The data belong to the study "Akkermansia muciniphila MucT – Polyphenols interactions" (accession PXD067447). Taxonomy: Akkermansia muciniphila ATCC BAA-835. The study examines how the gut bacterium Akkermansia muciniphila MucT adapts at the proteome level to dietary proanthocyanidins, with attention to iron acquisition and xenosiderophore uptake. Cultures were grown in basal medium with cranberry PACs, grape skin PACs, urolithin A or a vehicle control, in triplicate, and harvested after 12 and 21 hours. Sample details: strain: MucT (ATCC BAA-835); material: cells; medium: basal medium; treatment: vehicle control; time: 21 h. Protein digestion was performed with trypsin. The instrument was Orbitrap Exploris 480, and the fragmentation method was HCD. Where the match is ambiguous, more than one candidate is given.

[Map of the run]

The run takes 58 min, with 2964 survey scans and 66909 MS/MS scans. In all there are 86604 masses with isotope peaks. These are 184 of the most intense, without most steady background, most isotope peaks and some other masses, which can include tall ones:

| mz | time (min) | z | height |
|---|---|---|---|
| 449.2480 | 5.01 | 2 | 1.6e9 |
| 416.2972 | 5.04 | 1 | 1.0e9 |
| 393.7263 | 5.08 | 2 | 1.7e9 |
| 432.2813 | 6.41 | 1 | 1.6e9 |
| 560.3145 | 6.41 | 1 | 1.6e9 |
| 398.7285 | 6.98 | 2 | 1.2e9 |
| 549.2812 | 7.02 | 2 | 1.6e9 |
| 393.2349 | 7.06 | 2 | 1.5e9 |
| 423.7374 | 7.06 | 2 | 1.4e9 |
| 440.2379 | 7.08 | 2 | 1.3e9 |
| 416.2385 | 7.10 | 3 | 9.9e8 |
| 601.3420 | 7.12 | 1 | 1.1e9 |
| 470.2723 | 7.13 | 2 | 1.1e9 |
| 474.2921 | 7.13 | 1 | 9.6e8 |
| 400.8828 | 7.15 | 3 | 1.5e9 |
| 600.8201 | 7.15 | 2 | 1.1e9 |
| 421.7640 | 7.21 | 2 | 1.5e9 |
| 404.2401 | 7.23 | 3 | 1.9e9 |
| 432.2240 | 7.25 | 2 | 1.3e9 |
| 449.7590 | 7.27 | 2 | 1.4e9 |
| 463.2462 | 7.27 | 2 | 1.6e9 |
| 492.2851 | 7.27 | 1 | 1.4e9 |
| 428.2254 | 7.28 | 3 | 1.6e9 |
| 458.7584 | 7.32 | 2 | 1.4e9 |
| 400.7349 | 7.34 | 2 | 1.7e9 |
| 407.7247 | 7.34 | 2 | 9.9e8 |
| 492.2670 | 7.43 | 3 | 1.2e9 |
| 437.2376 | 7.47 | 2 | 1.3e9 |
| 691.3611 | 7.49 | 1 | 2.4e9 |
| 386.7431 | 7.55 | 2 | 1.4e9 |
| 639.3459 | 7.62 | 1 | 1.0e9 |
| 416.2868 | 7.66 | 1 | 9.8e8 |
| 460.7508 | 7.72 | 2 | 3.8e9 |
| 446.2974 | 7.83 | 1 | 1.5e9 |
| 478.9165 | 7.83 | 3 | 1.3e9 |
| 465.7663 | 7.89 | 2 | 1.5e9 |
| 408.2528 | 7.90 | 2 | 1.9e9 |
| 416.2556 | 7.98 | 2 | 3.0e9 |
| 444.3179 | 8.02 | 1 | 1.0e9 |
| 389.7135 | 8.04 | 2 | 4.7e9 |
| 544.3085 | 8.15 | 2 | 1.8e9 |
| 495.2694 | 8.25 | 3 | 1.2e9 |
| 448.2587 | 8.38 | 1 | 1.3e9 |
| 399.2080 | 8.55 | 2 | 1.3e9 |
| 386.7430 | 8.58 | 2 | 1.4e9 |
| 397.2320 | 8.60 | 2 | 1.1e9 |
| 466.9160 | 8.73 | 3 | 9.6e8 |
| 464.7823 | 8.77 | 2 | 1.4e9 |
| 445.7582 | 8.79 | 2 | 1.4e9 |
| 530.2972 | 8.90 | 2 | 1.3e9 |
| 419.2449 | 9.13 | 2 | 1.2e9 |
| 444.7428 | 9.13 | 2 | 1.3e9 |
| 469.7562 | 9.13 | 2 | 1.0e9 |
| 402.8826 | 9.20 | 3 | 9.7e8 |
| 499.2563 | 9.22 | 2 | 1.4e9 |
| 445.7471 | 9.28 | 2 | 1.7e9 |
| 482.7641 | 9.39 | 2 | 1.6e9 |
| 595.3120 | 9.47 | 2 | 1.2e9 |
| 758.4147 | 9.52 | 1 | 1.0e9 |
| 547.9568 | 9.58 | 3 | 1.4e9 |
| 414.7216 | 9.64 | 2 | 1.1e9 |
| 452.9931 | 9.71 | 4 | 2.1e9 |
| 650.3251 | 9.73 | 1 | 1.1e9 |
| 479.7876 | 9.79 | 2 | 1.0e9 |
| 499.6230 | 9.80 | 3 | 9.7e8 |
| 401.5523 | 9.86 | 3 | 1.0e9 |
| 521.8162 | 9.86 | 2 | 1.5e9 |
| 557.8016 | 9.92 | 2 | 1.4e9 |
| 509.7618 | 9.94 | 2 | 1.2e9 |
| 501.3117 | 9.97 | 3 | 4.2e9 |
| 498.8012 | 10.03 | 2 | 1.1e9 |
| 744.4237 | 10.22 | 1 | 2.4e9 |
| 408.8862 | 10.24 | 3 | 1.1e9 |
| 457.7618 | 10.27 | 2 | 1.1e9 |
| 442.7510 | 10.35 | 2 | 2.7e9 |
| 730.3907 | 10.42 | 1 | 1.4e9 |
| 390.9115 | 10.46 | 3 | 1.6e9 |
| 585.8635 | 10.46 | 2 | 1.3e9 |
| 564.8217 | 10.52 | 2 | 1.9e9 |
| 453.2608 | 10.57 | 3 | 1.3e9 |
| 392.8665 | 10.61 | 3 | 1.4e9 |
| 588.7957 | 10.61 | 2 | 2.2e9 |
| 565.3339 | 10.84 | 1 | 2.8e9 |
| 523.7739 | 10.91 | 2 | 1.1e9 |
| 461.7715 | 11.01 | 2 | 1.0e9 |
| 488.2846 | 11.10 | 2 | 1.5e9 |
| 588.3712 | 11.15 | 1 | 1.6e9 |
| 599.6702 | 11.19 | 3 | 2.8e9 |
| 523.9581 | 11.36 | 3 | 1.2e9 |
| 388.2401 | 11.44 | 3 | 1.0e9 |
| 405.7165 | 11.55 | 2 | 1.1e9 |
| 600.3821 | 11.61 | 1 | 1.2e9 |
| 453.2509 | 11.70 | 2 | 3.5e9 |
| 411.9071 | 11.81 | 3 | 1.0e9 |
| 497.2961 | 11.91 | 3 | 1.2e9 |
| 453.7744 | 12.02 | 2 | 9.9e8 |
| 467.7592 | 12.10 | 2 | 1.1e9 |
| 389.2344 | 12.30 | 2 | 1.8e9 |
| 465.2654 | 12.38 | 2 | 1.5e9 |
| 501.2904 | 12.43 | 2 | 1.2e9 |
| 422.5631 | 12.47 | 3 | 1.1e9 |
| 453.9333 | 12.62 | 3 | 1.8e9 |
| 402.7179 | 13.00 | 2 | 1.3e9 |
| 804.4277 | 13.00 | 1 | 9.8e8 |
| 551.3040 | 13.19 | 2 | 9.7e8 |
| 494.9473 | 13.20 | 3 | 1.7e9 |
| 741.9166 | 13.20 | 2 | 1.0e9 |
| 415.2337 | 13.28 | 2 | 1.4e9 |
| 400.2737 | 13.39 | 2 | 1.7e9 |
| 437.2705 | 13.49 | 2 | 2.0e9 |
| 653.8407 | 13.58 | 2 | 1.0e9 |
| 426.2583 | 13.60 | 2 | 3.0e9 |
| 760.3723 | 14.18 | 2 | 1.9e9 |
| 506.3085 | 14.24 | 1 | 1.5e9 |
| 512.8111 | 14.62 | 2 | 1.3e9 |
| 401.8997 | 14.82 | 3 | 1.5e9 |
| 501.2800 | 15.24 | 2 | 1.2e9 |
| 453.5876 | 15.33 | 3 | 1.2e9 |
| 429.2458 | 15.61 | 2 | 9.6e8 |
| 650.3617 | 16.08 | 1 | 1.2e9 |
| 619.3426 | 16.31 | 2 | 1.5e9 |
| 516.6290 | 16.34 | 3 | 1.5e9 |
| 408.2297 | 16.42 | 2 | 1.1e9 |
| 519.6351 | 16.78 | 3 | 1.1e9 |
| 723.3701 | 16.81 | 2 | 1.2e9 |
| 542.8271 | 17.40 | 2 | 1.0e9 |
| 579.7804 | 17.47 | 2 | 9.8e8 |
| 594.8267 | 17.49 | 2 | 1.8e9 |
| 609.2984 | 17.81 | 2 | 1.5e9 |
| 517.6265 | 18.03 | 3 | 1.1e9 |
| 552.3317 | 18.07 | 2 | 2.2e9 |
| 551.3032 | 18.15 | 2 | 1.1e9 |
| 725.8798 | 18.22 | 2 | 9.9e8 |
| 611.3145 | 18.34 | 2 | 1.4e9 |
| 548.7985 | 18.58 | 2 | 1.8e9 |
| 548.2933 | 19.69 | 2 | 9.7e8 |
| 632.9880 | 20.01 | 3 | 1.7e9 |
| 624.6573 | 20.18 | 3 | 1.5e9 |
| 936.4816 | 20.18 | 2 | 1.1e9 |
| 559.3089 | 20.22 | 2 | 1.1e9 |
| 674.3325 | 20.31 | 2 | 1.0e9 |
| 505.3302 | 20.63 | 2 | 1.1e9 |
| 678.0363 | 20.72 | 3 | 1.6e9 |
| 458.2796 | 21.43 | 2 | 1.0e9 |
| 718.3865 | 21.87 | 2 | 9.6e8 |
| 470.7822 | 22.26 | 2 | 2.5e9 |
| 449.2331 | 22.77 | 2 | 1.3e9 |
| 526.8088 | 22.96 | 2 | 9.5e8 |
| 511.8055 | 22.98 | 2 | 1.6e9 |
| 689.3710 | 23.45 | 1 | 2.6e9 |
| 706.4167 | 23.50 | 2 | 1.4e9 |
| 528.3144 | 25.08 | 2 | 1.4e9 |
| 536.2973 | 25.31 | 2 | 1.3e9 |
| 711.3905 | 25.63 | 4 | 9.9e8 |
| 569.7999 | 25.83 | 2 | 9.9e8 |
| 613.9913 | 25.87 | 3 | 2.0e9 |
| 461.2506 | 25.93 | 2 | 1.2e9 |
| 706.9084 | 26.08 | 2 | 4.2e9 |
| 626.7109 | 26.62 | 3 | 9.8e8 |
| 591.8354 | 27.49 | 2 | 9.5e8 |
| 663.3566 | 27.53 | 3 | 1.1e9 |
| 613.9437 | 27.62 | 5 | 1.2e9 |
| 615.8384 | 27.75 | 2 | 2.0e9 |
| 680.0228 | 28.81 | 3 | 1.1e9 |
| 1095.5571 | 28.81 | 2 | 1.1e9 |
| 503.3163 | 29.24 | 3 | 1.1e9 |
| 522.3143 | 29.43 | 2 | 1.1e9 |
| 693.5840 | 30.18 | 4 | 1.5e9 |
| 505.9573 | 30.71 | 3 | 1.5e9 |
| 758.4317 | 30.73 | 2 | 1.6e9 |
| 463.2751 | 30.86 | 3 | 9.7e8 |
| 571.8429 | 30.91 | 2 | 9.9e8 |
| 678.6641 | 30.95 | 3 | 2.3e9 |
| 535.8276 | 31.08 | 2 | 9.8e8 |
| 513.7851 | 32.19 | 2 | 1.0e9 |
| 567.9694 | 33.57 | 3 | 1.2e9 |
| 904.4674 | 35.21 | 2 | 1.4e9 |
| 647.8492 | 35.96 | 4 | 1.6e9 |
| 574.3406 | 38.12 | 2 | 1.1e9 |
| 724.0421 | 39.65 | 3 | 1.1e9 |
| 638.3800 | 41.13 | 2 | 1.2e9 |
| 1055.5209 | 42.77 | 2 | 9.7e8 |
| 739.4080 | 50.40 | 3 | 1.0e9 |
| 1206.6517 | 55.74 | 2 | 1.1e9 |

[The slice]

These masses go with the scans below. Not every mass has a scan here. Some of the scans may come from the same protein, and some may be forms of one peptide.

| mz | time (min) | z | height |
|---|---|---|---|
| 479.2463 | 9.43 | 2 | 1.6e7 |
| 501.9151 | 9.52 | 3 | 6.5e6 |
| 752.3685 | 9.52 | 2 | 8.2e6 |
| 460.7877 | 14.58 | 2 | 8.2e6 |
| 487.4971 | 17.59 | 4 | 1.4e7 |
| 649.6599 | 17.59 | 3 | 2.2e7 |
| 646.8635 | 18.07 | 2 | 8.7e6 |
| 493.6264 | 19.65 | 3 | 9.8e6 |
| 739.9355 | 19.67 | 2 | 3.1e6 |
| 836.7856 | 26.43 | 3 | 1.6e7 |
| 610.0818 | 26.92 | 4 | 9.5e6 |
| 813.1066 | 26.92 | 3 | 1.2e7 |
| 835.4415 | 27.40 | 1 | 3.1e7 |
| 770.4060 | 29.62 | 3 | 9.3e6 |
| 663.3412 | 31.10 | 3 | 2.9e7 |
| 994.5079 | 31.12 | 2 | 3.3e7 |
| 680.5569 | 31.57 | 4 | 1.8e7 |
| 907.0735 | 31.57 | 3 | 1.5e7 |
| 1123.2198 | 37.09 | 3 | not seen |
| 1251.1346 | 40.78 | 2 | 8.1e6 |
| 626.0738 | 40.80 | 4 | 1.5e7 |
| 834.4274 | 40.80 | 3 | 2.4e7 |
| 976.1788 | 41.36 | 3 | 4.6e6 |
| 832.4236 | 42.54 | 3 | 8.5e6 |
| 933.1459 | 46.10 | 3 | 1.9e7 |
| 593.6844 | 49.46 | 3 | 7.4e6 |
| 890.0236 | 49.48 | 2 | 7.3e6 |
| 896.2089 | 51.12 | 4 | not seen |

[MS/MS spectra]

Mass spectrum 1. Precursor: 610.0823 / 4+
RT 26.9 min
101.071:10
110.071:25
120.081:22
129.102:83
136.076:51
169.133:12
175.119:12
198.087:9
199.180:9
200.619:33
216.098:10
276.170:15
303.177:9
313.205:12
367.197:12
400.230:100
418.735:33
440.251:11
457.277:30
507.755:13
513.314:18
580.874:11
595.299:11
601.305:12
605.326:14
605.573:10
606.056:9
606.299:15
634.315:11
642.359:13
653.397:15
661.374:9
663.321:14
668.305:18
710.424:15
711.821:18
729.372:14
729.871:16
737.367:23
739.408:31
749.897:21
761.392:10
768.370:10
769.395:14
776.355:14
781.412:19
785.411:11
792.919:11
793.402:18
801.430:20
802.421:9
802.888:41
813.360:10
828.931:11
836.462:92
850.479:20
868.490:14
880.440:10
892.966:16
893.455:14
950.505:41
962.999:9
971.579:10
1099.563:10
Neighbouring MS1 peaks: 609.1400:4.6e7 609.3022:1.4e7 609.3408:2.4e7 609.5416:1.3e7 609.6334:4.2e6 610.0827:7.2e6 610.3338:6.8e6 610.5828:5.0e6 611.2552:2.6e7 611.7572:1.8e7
Assigned peaks:
  400.230 y(4)
  836.462 y(8)
  950.505 y(9)
  418.735 y(8)^2
  200.619 y(4)^2
  739.408 y(7)
  457.277 b(4)
  120.081 immonium F
  749.897 y(14)^2
  850.479 b(9)-18
  801.430 b(16)^2
  513.314 y(5)
  892.966 y(18)^2
  653.397 b(6)
  710.424 b(7)
  276.170 internal-FK
  868.490 b(9)
  605.326 internal-PPEIPA
  642.359 y(6)
  175.119 y(1)
  440.251 b(4)-17
  792.919 b(16)-17^2
  828.931 y(16)^2
  785.411 y(15)^2
  605.573 parent-18^4
  101.071 immonium Q
  216.098 internal-SQ
  1099.563 b(12)
  962.999 b(19)^2
  661.374 y(12)-17^2
  303.177 y(3)
  198.087 internal-SQ-18
First choice: KLSQPVGASAGCIFKNPPEIPAGR
Match confidence: near certain
Other candidates: n/a
Protein: Multifunctional fusion protein (murB, B2UPW2)

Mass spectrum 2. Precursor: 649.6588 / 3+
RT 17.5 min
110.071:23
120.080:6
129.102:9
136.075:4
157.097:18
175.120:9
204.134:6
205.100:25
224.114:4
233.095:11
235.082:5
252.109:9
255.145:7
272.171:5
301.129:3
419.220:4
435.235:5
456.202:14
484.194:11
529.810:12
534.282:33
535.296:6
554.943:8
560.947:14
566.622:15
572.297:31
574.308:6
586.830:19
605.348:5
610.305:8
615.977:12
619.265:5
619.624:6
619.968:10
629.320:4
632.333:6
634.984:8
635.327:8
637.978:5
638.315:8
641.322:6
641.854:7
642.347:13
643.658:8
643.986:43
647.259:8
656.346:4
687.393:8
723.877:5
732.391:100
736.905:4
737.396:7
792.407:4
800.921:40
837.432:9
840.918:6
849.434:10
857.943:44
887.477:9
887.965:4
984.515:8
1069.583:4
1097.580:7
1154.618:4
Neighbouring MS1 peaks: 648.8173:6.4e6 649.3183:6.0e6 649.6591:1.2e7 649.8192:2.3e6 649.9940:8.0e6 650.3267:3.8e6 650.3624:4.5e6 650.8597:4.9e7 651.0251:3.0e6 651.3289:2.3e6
Assigned peaks:
  732.391 y(12)^2
  857.943 y(14)^2
  643.986 parent-17^3
  800.921 y(13)^2
  534.282 y(13)^3
  572.297 y(14)^3
  205.100 a(2)
  110.071 immonium H
  586.830 y(10)^2
  456.202 a(4)
  642.347 y(11)-17^2
  529.810 y(9)^2
  615.977 y(15)^3
  484.194 b(4)
  233.095 b(2)
  849.434 y(14)-17^2
  175.120 y(1)
  252.109 internal-NH
  643.658 parent-18^3
  687.393 y(5)-17
  647.259 b(5)
  641.854 y(11)-18^2
  255.145 y(2)-17
  574.308 y(4)-17
  723.877 y(12)-17^2
  272.171 y(2)
  619.265 a(5)
  435.235 y(3)
  136.075 immonium Y
  224.114 internal-NH-28
  792.407 y(13)-17^2
  301.129 internal-HY
First choice: TMNHYQNGPTVIRYPR
Match confidence: near certain
Other candidates: n/a
Protein: 1-deoxy-D-xylulose-5-phosphate synthase (dxs, B2UMV1)

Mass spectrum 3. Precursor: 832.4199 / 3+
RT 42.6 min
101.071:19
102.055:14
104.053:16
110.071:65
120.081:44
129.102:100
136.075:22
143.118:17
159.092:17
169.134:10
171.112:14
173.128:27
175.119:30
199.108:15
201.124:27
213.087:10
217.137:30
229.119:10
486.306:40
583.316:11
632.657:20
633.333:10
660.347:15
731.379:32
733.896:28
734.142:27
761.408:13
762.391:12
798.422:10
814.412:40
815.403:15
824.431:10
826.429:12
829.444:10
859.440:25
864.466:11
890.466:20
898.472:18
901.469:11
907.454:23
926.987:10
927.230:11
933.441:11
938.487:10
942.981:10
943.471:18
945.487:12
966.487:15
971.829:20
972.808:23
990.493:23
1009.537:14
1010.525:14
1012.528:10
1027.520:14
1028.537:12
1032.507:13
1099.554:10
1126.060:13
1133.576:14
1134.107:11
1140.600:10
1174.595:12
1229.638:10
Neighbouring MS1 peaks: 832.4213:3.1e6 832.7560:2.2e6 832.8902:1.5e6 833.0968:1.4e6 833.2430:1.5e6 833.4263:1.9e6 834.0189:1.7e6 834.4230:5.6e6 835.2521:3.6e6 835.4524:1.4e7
Assigned peaks:
  110.071 immonium H
  120.081 immonium F
  814.412 y(14)^2
  175.119 y(1)
  990.493 y(17)-18^2
  907.454 y(15)^2
  101.071 immonium Q
  898.472 y(8)
  159.092 immonium W
  199.108 b(2)
  1027.520 y(9)
  102.055 immonium E
  171.112 a(2)
  761.408 y(7)
  826.429 parent-18^3
  942.981 y(16)^2
  1140.600 y(10)
  1099.554 y(19)^2
First choice: TPVEAIAWPDQFIEHGSESILR
Match confidence: very likely
Other candidates: n/a
Protein: 1-deoxy-D-xylulose-5-phosphate synthase (dxs, B2UMV1)

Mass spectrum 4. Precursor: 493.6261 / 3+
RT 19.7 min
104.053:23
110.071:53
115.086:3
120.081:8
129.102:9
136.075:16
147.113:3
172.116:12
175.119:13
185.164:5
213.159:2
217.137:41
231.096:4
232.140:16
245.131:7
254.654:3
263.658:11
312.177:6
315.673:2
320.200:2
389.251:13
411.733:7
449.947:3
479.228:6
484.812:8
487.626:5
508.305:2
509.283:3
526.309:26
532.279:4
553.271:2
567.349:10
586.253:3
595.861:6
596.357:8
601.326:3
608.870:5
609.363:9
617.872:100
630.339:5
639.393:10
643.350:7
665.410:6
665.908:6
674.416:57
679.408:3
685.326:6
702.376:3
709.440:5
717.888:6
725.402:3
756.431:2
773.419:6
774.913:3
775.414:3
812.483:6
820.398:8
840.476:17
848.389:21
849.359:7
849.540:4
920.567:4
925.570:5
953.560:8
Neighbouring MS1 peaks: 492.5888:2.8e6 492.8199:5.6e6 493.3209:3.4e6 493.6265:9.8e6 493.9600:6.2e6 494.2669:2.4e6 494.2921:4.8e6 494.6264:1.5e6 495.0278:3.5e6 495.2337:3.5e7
Assigned peaks:
  617.872 y(11)^2
  674.416 y(12)^2
  110.071 immonium H
  217.137 a(2)
  526.309 y(4)
  104.053 immonium M
  840.476 b(8)
  389.251 y(3)
  175.119 y(1)
  263.658 y(4)^2
  567.349 y(10)^2
  639.393 y(5)
  609.363 y(11)-17^2
  953.560 b(9)
  245.131 b(2)
  411.733 b(8)-18^2
  812.483 a(8)
  665.908 y(12)-18^2+i
  665.410 y(12)-18^2
  608.870 y(11)-18^2
  630.339 b(6)
  487.626 parent-18^3
  925.570 a(9)
  920.567 y(8)
  449.947 y(12)^3
  254.654 y(4)-18^2
  509.283 y(4)-17
  320.200 y(5)^2
  315.673 b(6)^2
First choice: MLTGRAPLIHTIR
Match confidence: near certain
Other candidates: n/a
Protein: 1-deoxy-D-xylulose-5-phosphate synthase (dxs, B2UMV1)

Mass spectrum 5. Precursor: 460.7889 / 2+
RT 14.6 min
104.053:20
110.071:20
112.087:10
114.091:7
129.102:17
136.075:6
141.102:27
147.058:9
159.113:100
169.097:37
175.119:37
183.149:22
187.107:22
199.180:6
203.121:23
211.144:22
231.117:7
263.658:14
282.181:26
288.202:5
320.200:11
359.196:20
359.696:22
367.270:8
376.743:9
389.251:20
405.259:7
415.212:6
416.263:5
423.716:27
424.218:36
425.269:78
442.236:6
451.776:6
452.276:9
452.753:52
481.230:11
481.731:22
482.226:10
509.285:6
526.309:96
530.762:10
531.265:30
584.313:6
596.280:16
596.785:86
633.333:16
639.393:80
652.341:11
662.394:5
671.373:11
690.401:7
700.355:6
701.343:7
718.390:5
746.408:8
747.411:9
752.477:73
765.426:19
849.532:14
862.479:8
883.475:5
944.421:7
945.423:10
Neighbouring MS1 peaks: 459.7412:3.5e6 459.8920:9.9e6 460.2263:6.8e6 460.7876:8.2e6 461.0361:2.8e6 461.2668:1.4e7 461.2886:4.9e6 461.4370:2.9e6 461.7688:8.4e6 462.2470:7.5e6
Relative to scan 4, the neutral mass is about 558.29 Da lighter. Recurring here: scan 4's y(1), y(3), y(4), y(4)^2, y(5) and y(5)^2. Moved by the same mass: scan 4's b(8) to 282.181 (b(3) here).
Assigned peaks:
  526.309 y(4)
  639.393 y(5)
  425.269 y(7)^2
  752.477 y(6)
  169.097 b(2)
  175.119 y(1)
  141.102 a(2)
  282.181 b(3)
  183.149 internal-PL-28
  211.144 internal-PL
  110.071 immonium H
  389.251 y(3)
  263.658 y(4)^2
  849.532 y(7)
  320.200 y(5)^2
  112.087 immonium R-17
  452.276 parent-17^2
  376.743 y(6)^2
  509.285 y(4)-17
  288.202 y(2)
  416.263 y(7)-18^2
First choice: APLIHTIR
Match confidence: near certain
Other candidates: n/a
Protein: 1-deoxy-D-xylulose-5-phosphate synthase (dxs, B2UMV1)

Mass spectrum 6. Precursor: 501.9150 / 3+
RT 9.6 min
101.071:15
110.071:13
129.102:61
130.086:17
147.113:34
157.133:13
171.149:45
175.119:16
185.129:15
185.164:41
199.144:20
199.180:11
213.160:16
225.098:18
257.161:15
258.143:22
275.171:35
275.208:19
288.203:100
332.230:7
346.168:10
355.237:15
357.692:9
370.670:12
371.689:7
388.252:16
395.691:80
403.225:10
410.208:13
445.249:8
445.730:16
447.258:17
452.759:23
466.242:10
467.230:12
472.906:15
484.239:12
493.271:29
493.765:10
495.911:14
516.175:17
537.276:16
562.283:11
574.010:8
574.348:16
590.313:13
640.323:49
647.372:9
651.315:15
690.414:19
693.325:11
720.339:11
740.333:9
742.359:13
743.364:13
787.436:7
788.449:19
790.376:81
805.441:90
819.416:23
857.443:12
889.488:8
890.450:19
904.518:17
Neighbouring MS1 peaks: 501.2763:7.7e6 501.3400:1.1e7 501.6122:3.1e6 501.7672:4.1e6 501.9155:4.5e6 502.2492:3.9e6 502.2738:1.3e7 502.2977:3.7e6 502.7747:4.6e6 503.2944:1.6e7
Assigned peaks:
  640.323 y(10)^2
  225.098 b(2)
  537.276 y(4)
  175.119 y(1)
  472.906 y(11)^3
  101.071 immonium Q
  651.315 y(5)
  495.911 parent-18^3
  110.071 immonium H
  370.670 b(6)^2
  466.242 y(3)
  740.333 b(6)
First choice: SHTREELNAQYR
Match confidence: very likely
Other candidates: n/a
Protein: Multifunctional fusion protein (murB, B2UPW2)

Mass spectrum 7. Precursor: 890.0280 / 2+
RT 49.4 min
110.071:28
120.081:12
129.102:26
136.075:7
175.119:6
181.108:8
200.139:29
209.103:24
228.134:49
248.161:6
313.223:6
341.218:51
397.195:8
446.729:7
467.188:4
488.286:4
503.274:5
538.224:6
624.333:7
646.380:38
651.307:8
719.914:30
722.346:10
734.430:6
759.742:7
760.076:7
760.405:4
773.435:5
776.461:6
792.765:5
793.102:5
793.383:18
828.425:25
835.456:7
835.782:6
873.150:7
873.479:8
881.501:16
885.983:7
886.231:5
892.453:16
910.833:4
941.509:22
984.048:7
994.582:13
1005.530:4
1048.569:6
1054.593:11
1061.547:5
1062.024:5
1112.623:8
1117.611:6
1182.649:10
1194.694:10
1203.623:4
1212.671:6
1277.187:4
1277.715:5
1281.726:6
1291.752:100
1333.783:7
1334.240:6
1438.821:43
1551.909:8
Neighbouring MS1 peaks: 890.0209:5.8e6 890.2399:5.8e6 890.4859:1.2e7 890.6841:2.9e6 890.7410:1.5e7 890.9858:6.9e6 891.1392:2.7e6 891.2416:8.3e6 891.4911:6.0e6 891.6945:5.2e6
Assigned peaks:
  1291.752 y(11)
  341.218 b(3)
  228.134 b(2)
  1438.821 y(12)
  646.380 y(11)^2
  719.914 y(12)^2
  200.139 a(2)
  881.501 y(7)
  994.582 y(8)
  120.081 immonium F
  1194.694 y(10)
  1551.909 y(13)
  175.119 y(1)
  734.430 y(6)
  776.461 y(13)^2
  313.223 a(3)
  488.286 b(4)
First choice: NLIFPSLLFNKFGLR
Match confidence: very likely
Other candidates: n/a
Protein: 1-deoxy-D-xylulose-5-phosphate synthase (dxs, B2UMV1)
Apparently also in the isolation window: HAEEALAAVLESIKEGVKESGKVQIIGFGTFATK, charge 4, m/z 890.24; its peaks: b(2) 209.103, y(2) 248.161, b(4) 467.188, b(5) 538.224, y(6) 624.333, b(6) 651.307, b(7) 722.346, b(8) 793.383, y(8) 828.425, b(9) 892.453, y(9) 941.509, b(10) 1005.530, y(10) 1054.593, y(11) 1182.649, y(12) 1281.726

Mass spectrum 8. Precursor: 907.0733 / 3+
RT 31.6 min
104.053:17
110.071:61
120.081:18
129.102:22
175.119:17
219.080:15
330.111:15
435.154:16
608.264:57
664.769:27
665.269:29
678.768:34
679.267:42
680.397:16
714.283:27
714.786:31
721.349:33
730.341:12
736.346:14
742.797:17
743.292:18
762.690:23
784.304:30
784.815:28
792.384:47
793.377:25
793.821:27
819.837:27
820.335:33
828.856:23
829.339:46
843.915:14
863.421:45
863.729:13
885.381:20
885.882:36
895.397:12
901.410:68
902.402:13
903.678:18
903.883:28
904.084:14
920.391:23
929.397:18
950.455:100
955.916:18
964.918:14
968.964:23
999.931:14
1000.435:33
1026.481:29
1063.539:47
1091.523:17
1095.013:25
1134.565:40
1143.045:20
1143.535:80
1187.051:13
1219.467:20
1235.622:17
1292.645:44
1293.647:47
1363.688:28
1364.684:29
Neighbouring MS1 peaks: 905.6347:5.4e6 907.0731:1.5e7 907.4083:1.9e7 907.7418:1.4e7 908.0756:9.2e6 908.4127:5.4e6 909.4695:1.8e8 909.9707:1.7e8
Assigned peaks:
  950.455 y(10)
  110.071 immonium H
  608.264 y(6)
  1293.647 y(14)+i
  1063.539 y(11)
  792.384 y(8)
  863.421 y(9)
  1292.645 y(14)
  679.267 b(13)^2+i
  1134.565 y(12)
  885.882 b(18)^2+i
  678.768 b(13)^2
  721.349 y(7)
  820.335 b(17)-18^2+i
  1000.435 b(21)^2+i
  714.786 b(14)^2+i
  1364.684 y(15)+i
  1363.688 y(15)
  819.837 b(17)-18^2
  714.283 b(14)^2
  885.381 b(18)^2
  1219.467 b(12)
  743.292 b(15)^2+i
  742.797 b(15)^2
  104.053 immonium M
  175.119 y(1)
  1235.622 y(13)
  435.154 b(4)
  330.111 b(3)-18
  219.080 b(2)
  999.931 b(21)^2
First choice: MSESPHDSYGAGHAGTALSAALGMCAAR
Match confidence: near certain
Other candidates: n/a
Protein: 1-deoxy-D-xylulose-5-phosphate synthase (dxs, B2UMV1)

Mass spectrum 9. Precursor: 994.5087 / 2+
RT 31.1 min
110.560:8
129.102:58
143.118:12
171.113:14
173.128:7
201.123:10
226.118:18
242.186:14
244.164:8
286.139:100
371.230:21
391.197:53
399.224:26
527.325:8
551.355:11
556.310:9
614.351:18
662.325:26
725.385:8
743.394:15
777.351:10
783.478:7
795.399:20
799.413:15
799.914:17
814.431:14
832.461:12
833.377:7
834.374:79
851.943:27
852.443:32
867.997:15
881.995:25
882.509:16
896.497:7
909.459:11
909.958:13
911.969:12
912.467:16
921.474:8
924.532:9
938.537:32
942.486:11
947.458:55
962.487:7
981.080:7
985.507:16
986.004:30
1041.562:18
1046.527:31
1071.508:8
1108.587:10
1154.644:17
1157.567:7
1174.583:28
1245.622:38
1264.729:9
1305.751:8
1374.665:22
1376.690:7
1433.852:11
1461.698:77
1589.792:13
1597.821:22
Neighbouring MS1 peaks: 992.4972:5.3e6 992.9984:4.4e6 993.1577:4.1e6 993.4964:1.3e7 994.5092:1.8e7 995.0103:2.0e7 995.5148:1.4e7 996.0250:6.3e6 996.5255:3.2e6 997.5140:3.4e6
Assigned peaks:
  286.139 b(3)
  834.374 y(7)
  1461.698 y(13)
  947.458 y(8)
  391.197 y(3)
  1245.622 y(11)
  852.443 y(15)^2+i
  1046.527 y(9)
  986.004 parent-18^2+i
  1174.583 y(10)
  851.943 y(15)^2
  662.325 y(5)
  399.224 b(4)
  1374.665 y(12)
  1597.821 b(15)
  371.230 a(4)
  795.399 y(14)^2
  614.351 b(6)
  226.118 internal-PQ
  1041.562 b(10)
  799.914 b(15)^2+i
  1154.644 b(11)
  912.467 b(17)^2+i
  985.507 parent-18^2
  743.394 b(7)
  799.413 b(15)^2
  814.431 b(8)
  171.113 b(2)
  242.186 internal-LK
  909.958 y(16)^2+i
  1589.792 y(14)
  143.118 a(2)
  911.969 b(17)^2
  909.459 y(16)^2
  942.486 b(9)
  777.351 y(6)
  725.385 b(7)-18
  1157.567 y(10)-17
First choice: GIDLKSEAQVIGDRDPQF
Match confidence: near certain
Other candidates: n/a
Protein: Multifunctional fusion protein (murB, B2UPW2)

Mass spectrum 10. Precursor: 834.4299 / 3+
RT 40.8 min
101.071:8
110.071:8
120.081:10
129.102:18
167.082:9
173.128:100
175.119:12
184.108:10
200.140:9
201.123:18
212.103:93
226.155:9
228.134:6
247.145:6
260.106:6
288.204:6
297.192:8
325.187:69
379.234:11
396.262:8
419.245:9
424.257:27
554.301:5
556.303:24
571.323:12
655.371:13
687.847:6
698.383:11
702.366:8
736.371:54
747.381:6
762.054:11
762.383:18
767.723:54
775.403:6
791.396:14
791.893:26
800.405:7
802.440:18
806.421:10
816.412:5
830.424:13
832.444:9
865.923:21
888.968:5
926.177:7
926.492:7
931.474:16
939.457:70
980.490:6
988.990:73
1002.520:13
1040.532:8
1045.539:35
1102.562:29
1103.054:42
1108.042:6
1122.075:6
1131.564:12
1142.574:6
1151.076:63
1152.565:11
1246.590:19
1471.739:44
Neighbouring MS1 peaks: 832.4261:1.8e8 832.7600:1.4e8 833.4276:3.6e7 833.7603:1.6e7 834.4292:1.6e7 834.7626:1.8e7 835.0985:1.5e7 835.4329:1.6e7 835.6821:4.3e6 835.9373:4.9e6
Assigned peaks:
  173.128 a(2)
  212.103 internal-PN
  988.990 y(16)^2
  939.457 y(15)^2
  325.187 internal-IPN
  1151.076 y(19)^2
  767.723 y(19)^3
  736.371 y(12)^2
  1471.739 y(12)
  1103.054 y(18)^2+i
  1045.539 y(17)^2
  1102.562 y(18)^2
  424.257 internal-PNIV
  791.893 y(13)-17^2
  556.303 y(4)
  865.923 y(14)^2
  1246.590 y(10)
  201.123 b(2)
  802.440 y(6)
  791.396 y(13)-18^2
  655.371 y(5)
  1002.520 y(8)
  571.323 internal-PNIVF
  1131.564 y(9)
  175.119 y(1)
  184.108 internal-PN-28
  120.081 immonium F
  419.245 y(3)
  226.155 internal-PK
  200.140 internal-NI-28
  702.366 internal-PNIVFM
  101.071 immonium Q
  110.071 immonium H
  800.405 y(13)^2
  288.204 y(2)
  260.106 internal-MQ
  228.134 internal-NI
  687.847 y(11)^2
  247.145 internal-VF
  1142.574 y(19)-17^2
First choice: SIPNIVFMQPKDEAEFVHMLR
Match confidence: near certain
Other candidates: n/a
Protein: 1-deoxy-D-xylulose-5-phosphate synthase (dxs, B2UMV1)

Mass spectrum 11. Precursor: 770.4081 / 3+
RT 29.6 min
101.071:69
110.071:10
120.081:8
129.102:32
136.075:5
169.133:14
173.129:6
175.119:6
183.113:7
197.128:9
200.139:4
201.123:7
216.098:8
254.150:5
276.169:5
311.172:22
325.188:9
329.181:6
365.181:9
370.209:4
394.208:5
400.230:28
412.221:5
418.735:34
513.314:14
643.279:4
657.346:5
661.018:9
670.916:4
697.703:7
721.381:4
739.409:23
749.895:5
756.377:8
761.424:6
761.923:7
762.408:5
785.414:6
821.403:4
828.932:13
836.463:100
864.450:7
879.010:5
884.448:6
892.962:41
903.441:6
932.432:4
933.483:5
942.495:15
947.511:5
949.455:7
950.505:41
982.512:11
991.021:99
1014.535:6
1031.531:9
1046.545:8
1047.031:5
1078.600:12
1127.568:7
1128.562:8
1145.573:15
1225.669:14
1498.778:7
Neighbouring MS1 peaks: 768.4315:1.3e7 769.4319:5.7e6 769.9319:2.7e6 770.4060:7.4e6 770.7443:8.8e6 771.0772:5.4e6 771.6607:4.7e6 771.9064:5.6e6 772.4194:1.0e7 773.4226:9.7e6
Compared with scan 1, the neutral mass is about 128.10 Da lighter. The peaks in common include scan 1's y(7), y(8), y(8)^2, y(9), y(14)^2, y(15)^2, y(16)^2 and y(18)^2. Moved by the same mass: scan 1's b(4) to 329.181 (b(3) here).
Assigned peaks:
  836.463 y(8)
  991.021 y(20)^2
  101.071 immonium Q
  892.962 y(18)^2
  950.505 y(9)
  418.735 y(8)^2
  400.230 y(4)
  739.409 y(7)
  311.172 b(3)-18
  942.495 y(19)^2
  1225.669 y(11)
  513.314 y(5)
  169.133 internal-PV-28
  828.932 y(16)^2
  1078.600 y(10)
  982.512 y(20)-17^2
  325.188 internal-QPV
  197.128 internal-PV
  661.018 y(20)^3
  1046.545 y(21)-17^2
  120.081 immonium F
  216.098 internal-SQ
  864.450 y(17)^2
  201.123 b(2)
  183.113 b(2)-18
  1498.778 y(14)
  175.119 y(1)
  884.448 y(18)-17^2
  173.129 a(2)
  329.181 b(3)
  785.414 y(15)^2
  254.150 internal-PVG
  933.483 y(9)-17
  412.221 internal-SQPV
  749.895 y(14)^2
  276.169 internal-FK
  370.209 y(7)^2
  721.381 y(13)^2
First choice: LSQPVGASAGCIFKNPPEIPAGR
Match confidence: near certain
Other candidates: n/a
Protein: Multifunctional fusion protein (murB, B2UPW2)

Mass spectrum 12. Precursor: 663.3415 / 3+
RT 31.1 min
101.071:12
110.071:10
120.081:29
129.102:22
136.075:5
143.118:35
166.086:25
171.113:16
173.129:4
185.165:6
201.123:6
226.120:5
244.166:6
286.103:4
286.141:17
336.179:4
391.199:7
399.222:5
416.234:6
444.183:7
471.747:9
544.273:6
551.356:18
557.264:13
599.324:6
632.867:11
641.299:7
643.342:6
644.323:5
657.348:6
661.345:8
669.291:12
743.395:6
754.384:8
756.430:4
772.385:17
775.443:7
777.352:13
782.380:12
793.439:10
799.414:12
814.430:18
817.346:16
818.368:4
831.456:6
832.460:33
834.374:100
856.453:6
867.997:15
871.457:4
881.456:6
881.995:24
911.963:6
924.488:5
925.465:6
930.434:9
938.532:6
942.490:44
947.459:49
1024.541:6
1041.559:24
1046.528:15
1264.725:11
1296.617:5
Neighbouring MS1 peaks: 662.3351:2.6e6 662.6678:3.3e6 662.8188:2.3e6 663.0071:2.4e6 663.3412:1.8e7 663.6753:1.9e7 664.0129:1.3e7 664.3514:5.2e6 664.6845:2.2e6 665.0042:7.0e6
The same neutral mass as scan 9, at another charge and at about the same time. Shared peaks include that scan's b(10), b(15)^2, b(17)^2, y(3), y(6), y(7), y(8) and y(9).
Assigned peaks:
  834.374 y(7)
  947.459 y(8)
  942.490 b(9)
  143.118 a(2)
  120.081 immonium F
  166.086 y(1)
  1041.559 b(10)
  814.430 b(8)
  286.141 b(3)
  171.113 b(2)
  817.346 y(7)-17
  1046.528 y(9)
  777.352 y(6)
  101.071 immonium Q
  799.414 b(15)^2
  471.747 b(9)^2
  930.434 y(8)-17
  444.183 internal-GDRD
  391.199 y(3)
  925.465 b(9)-17
  743.395 b(7)
  911.963 b(17)^2
  1024.541 b(10)-17
  226.120 internal-PQ
  399.222 b(4)
First choice: GIDLKSEAQVIGDRDPQF
Match confidence: near certain
Other candidates: n/a
Protein: Multifunctional fusion protein (murB, B2UPW2)

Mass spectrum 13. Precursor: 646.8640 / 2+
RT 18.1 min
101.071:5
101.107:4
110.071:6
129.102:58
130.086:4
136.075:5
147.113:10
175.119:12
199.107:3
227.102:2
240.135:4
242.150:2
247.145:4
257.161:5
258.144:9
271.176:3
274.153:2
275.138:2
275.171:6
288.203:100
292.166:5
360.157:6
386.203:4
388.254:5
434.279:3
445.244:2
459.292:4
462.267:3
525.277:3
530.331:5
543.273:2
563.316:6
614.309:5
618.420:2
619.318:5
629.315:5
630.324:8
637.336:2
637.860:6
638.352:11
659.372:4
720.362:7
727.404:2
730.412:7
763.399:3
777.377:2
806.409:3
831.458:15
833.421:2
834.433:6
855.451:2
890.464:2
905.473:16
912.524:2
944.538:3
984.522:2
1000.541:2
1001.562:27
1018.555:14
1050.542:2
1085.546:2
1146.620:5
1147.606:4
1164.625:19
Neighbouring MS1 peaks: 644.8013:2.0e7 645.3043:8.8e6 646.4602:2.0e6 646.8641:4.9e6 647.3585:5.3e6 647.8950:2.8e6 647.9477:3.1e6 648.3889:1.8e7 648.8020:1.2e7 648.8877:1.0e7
Assigned peaks:
  129.102 y(1)-18
  1001.562 y(10)
  1164.625 y(11)
  905.473 b(9)
  831.458 y(8)
  1018.555 b(10)
  638.352 parent-17^2
  147.113 y(1)
  258.144 y(2)-17
  730.412 y(7)
  834.433 b(8)
  637.860 parent-18^2
  275.171 y(2)
  563.316 b(5)
  530.331 y(5)
  101.071 immonium Q
  1146.620 b(11)
  257.161 y(2)-18
  292.166 b(2)
  388.254 y(3)
  136.075 immonium Y
  130.086 y(1)-17
  459.292 y(4)
  659.372 y(6)
  1147.606 y(11)-17
  101.107 a(1)
  462.267 b(4)
  434.279 a(4)
  763.399 b(7)
  944.538 y(9)
  274.153 b(2)-18
  445.244 b(4)-17
  275.138 b(2)-17
  242.150 internal-LQ
  1000.541 b(10)-18
First choice: KYGLTAEAALQK
Match confidence: near certain
Other candidates: n/a
Protein: 1-deoxy-D-xylulose-5-phosphate synthase (dxs, B2UMV1)

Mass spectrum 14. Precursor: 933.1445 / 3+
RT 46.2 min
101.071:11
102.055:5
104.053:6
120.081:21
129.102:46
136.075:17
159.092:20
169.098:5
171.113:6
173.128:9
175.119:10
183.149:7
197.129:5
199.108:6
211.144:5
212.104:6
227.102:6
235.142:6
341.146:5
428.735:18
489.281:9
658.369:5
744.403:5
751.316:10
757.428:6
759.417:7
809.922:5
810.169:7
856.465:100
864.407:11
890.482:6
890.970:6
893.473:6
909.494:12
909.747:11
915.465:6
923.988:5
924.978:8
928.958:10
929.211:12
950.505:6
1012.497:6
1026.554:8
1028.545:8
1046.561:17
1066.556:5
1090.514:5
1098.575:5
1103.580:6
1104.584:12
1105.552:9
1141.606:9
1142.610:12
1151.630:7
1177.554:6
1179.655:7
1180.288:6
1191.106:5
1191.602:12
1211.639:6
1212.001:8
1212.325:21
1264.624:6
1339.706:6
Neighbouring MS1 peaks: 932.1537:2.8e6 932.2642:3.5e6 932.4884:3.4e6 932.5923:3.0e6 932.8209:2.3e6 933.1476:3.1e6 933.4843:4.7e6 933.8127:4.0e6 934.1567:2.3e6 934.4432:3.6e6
Assigned peaks:
  856.465 y(9)
  159.092 immonium W
  428.735 y(9)^2
  1142.610 y(12)+i
  101.071 immonium Q
  175.119 y(1)
  1105.552 y(22)-17^2
  1141.606 y(12)
  489.281 y(5)
  1026.554 y(11)
  759.417 y(8)
  1339.706 b(14)
  104.053 immonium M
  102.055 immonium E
First choice: LVSTAVQNGLGGLEWMDGIPGNVGGSLR
Match confidence: very likely
Other candidates: n/a
Protein: Multifunctional fusion protein (murB, B2UPW2)

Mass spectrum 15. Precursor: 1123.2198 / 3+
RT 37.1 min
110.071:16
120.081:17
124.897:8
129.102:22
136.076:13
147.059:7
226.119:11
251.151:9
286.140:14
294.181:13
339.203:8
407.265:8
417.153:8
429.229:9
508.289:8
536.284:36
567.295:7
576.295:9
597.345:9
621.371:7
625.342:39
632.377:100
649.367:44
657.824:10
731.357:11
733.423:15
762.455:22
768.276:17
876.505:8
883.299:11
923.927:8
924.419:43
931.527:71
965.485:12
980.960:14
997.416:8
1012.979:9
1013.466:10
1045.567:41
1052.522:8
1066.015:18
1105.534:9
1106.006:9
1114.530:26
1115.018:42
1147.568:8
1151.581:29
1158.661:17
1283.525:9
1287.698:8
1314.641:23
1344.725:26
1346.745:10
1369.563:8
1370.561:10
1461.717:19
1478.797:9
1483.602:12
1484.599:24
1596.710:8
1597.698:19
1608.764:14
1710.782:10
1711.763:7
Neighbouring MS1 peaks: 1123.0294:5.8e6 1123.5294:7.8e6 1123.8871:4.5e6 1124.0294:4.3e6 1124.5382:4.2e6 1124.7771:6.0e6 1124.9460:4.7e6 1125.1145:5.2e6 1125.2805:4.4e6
Assigned peaks: -
First choice: no reliable match

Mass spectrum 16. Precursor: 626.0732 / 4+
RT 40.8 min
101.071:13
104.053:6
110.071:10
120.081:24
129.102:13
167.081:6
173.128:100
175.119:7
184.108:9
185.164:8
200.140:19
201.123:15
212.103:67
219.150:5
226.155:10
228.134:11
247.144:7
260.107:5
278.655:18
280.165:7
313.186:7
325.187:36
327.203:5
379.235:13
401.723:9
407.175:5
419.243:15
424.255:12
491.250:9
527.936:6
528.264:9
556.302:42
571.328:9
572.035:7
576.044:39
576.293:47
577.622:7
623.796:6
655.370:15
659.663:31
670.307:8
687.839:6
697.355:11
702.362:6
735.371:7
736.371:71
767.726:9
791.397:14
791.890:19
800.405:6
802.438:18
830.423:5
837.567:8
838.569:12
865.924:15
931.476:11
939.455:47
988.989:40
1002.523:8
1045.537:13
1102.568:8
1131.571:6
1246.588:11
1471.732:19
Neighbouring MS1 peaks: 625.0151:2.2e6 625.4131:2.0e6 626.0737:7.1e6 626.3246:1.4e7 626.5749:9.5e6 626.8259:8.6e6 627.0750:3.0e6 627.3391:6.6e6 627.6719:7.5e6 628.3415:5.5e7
Same neutral mass as scan 10, in a different charge state and at about the same time. Recurring here: that scan's y(12), y(12)^2, y(13)^2, y(14)^2, y(15)^2, y(16)^2, y(17)^2 and y(19)^3.
Assigned peaks:
  173.128 a(2)
  736.371 y(12)^2
  212.103 internal-PN
  939.455 y(15)^2
  576.293 y(19)^4+i
  556.302 y(4)
  988.989 y(16)^2
  576.044 y(19)^4
  325.187 internal-IPN
  659.663 y(16)^3
  120.081 immonium F
  1471.732 y(12)
  791.890 y(13)-17^2
  200.140 internal-NI-28
  278.655 y(4)^2
  802.438 y(6)
  419.243 y(3)
  201.123 b(2)
  655.370 y(5)
  865.924 y(14)^2
  791.397 y(13)-18^2
  101.071 immonium Q
  1045.537 y(17)^2
  424.255 internal-PNIV
  1246.588 y(10)
  697.355 y(17)^3
  228.134 internal-NI
  931.476 y(7)
  110.071 immonium H
  226.155 internal-PK
  491.250 y(12)^3
  571.328 internal-PNIVF
  184.108 internal-PN-28
  767.726 y(19)^3
  401.723 y(6)^2
  670.307 internal-PKDEAE
  1002.523 y(8)
  247.144 internal-VF
  735.371 y(18)^3
  280.165 b(3)-18
  577.622 y(14)^3
  175.119 y(1)
  687.839 y(11)^2
  623.796 y(10)^2
  800.405 y(13)^2
  702.362 internal-PNIVFM
  1131.571 y(9)
  104.053 immonium M
  219.150 internal-VF-28
  407.175 internal-FMQ
  260.107 internal-MQ
  327.203 internal-NIV
First choice: SIPNIVFMQPKDEAEFVHMLR
Match confidence: near certain
Other candidates: n/a
Protein: 1-deoxy-D-xylulose-5-phosphate synthase (dxs, B2UMV1)

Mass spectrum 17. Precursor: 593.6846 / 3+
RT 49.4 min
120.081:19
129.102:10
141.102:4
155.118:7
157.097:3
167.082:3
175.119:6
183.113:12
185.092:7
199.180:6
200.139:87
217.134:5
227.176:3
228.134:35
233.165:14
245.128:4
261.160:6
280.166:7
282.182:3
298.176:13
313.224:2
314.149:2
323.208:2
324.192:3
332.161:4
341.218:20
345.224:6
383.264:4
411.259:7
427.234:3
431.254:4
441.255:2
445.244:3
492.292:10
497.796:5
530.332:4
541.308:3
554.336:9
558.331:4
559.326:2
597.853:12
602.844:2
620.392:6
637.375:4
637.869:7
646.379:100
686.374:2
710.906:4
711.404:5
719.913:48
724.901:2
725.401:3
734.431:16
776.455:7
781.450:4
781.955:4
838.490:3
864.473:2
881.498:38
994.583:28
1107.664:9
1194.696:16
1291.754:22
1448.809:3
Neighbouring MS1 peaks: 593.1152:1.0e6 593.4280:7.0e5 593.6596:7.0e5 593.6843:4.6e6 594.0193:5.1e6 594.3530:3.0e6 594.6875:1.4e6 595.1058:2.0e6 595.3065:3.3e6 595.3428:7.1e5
The same neutral mass as scan 7, in a different charge state and at about the same time. Shared peaks include scan 7's y(6), y(7), y(8), y(10), y(11), y(11)^2, y(12)^2 and y(13)^2.
Assigned peaks:
  646.379 y(11)^2
  200.139 a(2)
  719.913 y(12)^2
  881.498 y(7)
  228.134 b(2)
  994.583 y(8)
  1291.754 y(11)
  341.218 b(3)
  120.081 immonium F
  1194.696 y(10)
  734.431 y(6)
  233.165 internal-IF-28
  298.176 internal-PSL
  597.853 y(10)^2
  492.292 y(4)
  554.336 y(9)^2
  1107.664 y(9)
  776.455 y(13)^2
  185.092 internal-PS
  411.259 internal-PSLL
  637.869 y(11)-17^2
  280.166 internal-PSL-18
  261.160 internal-IF
  620.392 y(5)
  199.180 internal-LI-28
  345.224 y(3)
  175.119 y(1)
  497.796 y(8)^2
  217.134 internal-FP-28
  711.404 y(12)-17^2
  558.331 internal-PSLLF
  710.906 y(12)-18^2
  332.161 internal-FPS
  637.375 y(11)-18^2
  245.128 internal-FP
  167.082 internal-PS-18
  445.244 internal-IFPS
  227.176 internal-LI
  157.097 internal-PS-28
  324.192 b(3)-17
  313.224 a(3)
  864.473 y(7)-17
  323.208 b(3)-18
  441.255 y(7)^2
  314.149 internal-FPS-18
First choice: NLIFPSLLFNKFGLR
Match confidence: near certain
Other candidates: n/a
Protein: 1-deoxy-D-xylulose-5-phosphate synthase (dxs, B2UMV1)

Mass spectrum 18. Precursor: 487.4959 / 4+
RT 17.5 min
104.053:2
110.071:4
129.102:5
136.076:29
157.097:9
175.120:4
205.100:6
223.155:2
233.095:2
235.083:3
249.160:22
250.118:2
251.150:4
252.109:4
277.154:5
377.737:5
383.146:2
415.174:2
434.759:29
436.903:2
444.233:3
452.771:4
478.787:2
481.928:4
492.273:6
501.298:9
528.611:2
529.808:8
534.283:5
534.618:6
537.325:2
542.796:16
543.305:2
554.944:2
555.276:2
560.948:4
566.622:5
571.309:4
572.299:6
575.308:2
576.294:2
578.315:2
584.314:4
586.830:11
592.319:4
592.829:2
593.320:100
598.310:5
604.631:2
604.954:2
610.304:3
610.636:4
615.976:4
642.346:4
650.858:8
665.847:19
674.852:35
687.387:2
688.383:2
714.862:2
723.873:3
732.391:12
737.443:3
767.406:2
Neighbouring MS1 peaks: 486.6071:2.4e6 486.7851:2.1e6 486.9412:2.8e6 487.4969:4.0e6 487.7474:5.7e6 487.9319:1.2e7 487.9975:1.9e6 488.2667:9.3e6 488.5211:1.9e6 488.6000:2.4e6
Same neutral mass as scan 2, in a different charge state and at about the same time. Shared peaks include that scan's b(2), y(1), y(9)^2, y(10)^2, y(12)^2, y(13)^3, y(14)^3 and y(15)^3.
Assigned peaks:
  136.076 immonium Y
  732.391 y(12)^2
  586.830 y(10)^2
  501.298 y(8)^2
  529.808 y(9)^2
  650.858 y(11)^2
  205.100 a(2)
  534.618 y(13)^3+i
  572.299 y(14)^3
  534.283 y(13)^3
  175.120 y(1)
  110.071 immonium H
  642.346 y(11)-17^2
  615.976 y(15)^3
  452.771 y(7)^2
  723.873 y(12)-17^2
  104.053 immonium M
  578.315 y(10)-17^2
  687.387 y(5)-17
  233.095 b(2)
  415.174 internal-NHY
  383.146 internal-MNH
First choice: TMNHYQNGPTVIRYPR
Match confidence: near certain
Other candidates: n/a
Protein: 1-deoxy-D-xylulose-5-phosphate synthase (dxs, B2UMV1)

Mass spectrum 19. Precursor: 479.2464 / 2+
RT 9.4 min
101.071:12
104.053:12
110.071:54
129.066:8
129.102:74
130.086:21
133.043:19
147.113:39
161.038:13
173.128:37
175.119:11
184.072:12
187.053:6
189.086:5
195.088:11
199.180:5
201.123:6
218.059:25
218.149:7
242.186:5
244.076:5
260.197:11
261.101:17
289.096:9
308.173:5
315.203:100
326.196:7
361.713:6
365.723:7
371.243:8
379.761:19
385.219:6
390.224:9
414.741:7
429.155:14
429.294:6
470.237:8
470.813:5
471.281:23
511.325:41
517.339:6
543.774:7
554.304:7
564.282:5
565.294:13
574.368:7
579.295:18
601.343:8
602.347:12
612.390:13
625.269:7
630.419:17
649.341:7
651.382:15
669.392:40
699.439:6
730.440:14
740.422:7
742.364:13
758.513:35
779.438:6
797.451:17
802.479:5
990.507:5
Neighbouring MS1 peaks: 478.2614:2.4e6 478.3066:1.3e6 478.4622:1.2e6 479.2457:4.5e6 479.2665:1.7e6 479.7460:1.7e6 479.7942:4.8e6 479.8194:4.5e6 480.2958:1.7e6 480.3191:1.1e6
Assigned peaks:
  315.203 y(3)
  129.102 y(1)-18
  511.325 y(5)
  669.392 y(7)
  147.113 y(1)
  218.059 b(3)
  130.086 y(1)-17
  133.043 a(2)
  797.451 y(9)
  261.101 a(4)
  651.382 y(7)-18
  429.155 b(6)-18
  161.038 b(2)
  101.071 internal-GA-28
  289.096 b(4)
  390.224 y(9)-18^2
  470.237 parent-18^2
  129.066 internal-GA
  218.149 y(2)
  625.269 b(8)-18
  326.196 y(7)-18^2
  201.123 y(2)-17
  361.713 y(8)-18^2
  779.438 y(9)-18
First choice: GCGAGTPVPAK
Match confidence: near certain
Other candidates: n/a
Protein: 1-deoxy-D-xylulose-5-phosphate synthase (dxs, B2UMV1)

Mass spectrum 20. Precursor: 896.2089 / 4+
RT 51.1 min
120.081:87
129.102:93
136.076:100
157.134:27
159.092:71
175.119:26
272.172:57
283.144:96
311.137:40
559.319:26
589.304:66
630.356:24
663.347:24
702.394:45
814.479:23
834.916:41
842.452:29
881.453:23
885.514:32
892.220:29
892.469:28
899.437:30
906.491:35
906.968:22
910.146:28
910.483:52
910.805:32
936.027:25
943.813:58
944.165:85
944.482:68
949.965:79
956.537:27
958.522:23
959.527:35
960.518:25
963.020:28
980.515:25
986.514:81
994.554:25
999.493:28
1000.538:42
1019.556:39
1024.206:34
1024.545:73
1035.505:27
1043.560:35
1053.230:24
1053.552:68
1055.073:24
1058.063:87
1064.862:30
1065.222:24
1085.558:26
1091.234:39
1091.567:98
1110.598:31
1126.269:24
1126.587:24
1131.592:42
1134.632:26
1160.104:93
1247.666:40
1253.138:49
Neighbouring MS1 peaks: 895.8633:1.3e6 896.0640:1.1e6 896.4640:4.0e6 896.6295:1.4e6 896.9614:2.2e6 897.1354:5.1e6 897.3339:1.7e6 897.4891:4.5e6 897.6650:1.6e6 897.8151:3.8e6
Assigned peaks:
  136.076 immonium Y
  1091.567 y(29)^3+i
  283.144 a(2)
  120.081 immonium F
  986.514 y(26)^3
  1024.545 y(27)^3+i
  159.092 immonium W
  589.304 y(6)
  943.813 y(25)^3
  910.483 y(24)^3+i
  702.394 y(7)
  311.137 b(2)
  1247.666 y(22)-18^2
  1091.234 y(29)^3
  959.527 y(9)
  1024.206 y(27)^3
  910.146 y(24)^3
  175.119 y(1)
  1053.230 y(28)^3
First choice: YFNSLQTSETFSWLRDKTASFIEKLGGTQAR
Match confidence: very likely
Other candidates: n/a
Protein: 1-deoxy-D-xylulose-5-phosphate synthase (dxs, B2UMV1)

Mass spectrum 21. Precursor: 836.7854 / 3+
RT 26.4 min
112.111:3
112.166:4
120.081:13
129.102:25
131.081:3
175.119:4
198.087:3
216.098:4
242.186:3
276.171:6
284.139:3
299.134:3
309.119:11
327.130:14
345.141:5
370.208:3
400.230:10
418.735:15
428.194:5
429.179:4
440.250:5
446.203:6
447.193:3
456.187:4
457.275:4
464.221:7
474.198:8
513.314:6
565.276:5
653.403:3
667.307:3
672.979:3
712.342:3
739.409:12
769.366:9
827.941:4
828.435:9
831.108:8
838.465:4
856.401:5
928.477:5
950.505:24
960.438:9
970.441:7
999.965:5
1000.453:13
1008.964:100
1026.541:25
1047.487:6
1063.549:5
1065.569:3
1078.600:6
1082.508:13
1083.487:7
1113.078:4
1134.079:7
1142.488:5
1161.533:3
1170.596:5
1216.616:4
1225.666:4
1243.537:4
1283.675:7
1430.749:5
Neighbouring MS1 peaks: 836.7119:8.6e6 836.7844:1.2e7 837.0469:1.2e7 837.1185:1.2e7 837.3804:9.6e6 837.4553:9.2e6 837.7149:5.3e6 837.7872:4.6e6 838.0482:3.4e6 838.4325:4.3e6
Against scan 1, the neutral mass is about 71.03 Da heavier. The peaks in common include scan 1's b(4), b(6), y(1), y(4), y(5), y(7), y(8)^2 and y(9). Moved by the same mass, divided by the ion's charge: scan 1's b(12) to 1170.596, y(18)^2 to 928.477.
Assigned peaks:
  1026.541 y(20)^2
  950.505 y(9)
  418.735 y(8)^2
  120.081 immonium F
  739.409 y(7)
  400.230 y(4)
  828.435 b(16)-17^2
  831.108 parent-17^3
  1134.079 y(22)^2
  1283.675 b(13)
  513.314 y(5)
  1078.600 y(10)
  440.250 b(4)-17
  928.477 y(18)^2
  1430.749 b(14)
  1170.596 b(12)
  1225.666 y(11)
  175.119 y(1)
  827.941 b(16)-18^2
  457.275 b(4)
  216.098 internal-GAS
  198.087 internal-GAS-18
  242.186 b(2)
  653.403 b(6)
  370.208 y(7)^2
First choice: KLSQPVGASAGC[+71.0371]IFKNPPEIPAGR
Match confidence: likely
Other candidates: n/a
Protein: Multifunctional fusion protein (murB, B2UPW2), if the peptide is right

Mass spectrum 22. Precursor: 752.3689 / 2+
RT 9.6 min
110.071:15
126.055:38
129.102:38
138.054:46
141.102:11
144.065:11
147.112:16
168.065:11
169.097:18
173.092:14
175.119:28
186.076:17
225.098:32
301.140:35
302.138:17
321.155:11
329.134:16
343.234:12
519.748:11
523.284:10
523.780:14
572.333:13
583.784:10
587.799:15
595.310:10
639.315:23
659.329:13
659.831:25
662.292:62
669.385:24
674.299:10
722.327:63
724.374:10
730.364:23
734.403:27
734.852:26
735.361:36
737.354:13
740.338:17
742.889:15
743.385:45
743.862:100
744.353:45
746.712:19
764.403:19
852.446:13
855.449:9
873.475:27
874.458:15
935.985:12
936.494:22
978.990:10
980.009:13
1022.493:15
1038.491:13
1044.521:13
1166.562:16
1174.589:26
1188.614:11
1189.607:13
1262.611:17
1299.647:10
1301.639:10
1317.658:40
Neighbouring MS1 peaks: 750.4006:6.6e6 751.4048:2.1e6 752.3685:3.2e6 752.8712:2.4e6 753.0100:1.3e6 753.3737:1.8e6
The same neutral mass as scan 6, at another charge and at about the same time. Recurring here: that scan's b(2), b(6) and y(1).
Assigned peaks:
  743.862 parent-17^2
  722.327 b(6)-18
  225.098 b(2)
  175.119 y(1)
  764.403 y(6)
  1262.611 y(10)-17
  740.338 b(6)
  1166.562 b(10)
  110.071 immonium H
  1022.493 y(8)
  1038.491 b(9)
  519.748 b(9)^2
  321.155 y(2)-17
  583.784 b(10)^2
First choice: SHTREELNAQYR
Match confidence: near certain
Other candidates: n/a
Protein: Multifunctional fusion protein (murB, B2UPW2)

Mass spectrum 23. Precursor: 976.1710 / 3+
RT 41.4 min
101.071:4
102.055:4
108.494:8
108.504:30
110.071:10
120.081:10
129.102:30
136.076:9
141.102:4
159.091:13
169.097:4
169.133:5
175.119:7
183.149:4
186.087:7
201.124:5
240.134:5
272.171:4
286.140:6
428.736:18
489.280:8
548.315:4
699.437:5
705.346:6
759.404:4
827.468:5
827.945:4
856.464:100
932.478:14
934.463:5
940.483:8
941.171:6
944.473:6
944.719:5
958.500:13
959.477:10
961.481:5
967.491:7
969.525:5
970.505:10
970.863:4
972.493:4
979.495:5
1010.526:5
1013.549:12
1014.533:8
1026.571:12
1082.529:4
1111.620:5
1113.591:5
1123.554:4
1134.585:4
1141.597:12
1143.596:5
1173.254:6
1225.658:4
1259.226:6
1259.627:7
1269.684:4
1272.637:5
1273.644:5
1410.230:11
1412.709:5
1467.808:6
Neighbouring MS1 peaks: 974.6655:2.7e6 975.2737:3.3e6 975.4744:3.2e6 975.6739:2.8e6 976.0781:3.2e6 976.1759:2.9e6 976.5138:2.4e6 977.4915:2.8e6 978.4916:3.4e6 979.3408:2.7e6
Relative to scan 14, this peptide measures about 129.08 Da heavier. Recurring here: scan 14's y(1), y(5), y(8), y(9), y(9)^2, y(11) and y(12).
Assigned peaks:
  856.464 y(9)
  428.736 y(9)^2
  159.091 immonium W
  1026.571 y(11)
  1141.597 y(12)
  970.505 parent-17^3
  489.280 y(5)
  175.119 y(1)
  286.140 internal-N[+0.9840]GL
  699.437 b(7)
  1273.644 y(13)+i
  979.495 b(19)^2
  1272.637 y(13)
  759.404 y(8)
  102.055 immonium E
  101.071 immonium Q
  827.945 b(16)^2
First choice: KLVSTAVQN[+0.9840]GLGGLEWMDGIPGNVGGSLR
Match confidence: likely
Other candidates: KLVSTAVQ[+0.9840]NGLGGLEWMDGIPGNVGGSLR, long shot
The doubt is over which residue is modified.
Protein: Multifunctional fusion protein (murB, B2UPW2)

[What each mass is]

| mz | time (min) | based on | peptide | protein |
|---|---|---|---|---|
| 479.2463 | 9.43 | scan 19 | GCGAGTPVPAK | dxs |
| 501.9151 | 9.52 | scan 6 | SHTREELNAQYR | murB |
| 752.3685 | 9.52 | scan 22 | SHTREELNAQYR | murB |
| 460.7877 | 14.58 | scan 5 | APLIHTIR | dxs |
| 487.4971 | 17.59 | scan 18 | TMNHYQNGPTVIRYPR | dxs |
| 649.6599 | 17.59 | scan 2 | TMNHYQNGPTVIRYPR | dxs |
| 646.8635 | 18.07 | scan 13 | KYGLTAEAALQK | dxs |
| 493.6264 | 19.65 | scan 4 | MLTGRAPLIHTIR | dxs |
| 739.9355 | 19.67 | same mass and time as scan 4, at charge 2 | MLTGRAPLIHTIR | dxs |
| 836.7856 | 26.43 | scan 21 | KLSQPVGASAGC[+71.0371]IFKNPPEIPAGR (uncertain) | murB, if the peptide is right |
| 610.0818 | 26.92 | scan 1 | KLSQPVGASAGCIFKNPPEIPAGR | murB |
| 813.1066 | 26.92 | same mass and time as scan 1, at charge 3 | KLSQPVGASAGCIFKNPPEIPAGR | murB |
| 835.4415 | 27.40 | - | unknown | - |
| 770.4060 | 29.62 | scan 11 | LSQPVGASAGCIFKNPPEIPAGR | murB |
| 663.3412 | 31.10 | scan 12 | GIDLKSEAQVIGDRDPQF | murB |
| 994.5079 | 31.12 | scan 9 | GIDLKSEAQVIGDRDPQF | murB |
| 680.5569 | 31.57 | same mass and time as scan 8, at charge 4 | MSESPHDSYGAGHAGTALSAALGMCAAR | dxs |
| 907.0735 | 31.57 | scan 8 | MSESPHDSYGAGHAGTALSAALGMCAAR | dxs |
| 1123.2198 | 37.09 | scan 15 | unknown | - |
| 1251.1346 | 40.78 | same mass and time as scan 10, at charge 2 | SIPNIVFMQPKDEAEFVHMLR | dxs |
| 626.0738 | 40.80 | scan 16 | SIPNIVFMQPKDEAEFVHMLR | dxs |
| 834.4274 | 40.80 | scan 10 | SIPNIVFMQPKDEAEFVHMLR | dxs |
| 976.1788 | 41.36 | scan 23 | KLVSTAVQN[+0.9840]GLGGLEWMDGIPGNVGGSLR (site uncertain) | murB |
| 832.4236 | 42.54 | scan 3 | TPVEAIAWPDQFIEHGSESILR | dxs |
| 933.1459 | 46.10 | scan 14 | LVSTAVQNGLGGLEWMDGIPGNVGGSLR | murB |
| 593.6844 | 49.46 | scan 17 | NLIFPSLLFNKFGLR | dxs |
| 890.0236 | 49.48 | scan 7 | NLIFPSLLFNKFGLR | dxs |
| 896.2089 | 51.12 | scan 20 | YFNSLQTSETFSWLRDKTASFIEKLGGTQAR | dxs |

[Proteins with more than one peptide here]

- Scans 1, 6, 9, 11, 12, 14, 22 and 23: 6 peptides of Multifunctional fusion protein (murB, B2UPW2). These scans cover residues 569-597, 625-636, 673-696 and 748-765 of its 765 residues. Scan 21 may belong here too.
- Scans 2, 3, 4, 5, 7, 8, 10, 13, 16, 17, 18, 19 and 20: 10 peptides of 1-deoxy-D-xylulose-5-phosphate synthase (dxs, B2UMV1). These scans cover residues 88-100, 111-138, 196-226, 238-252, 443-490, 587-608 and 610-621 of its 628 residues.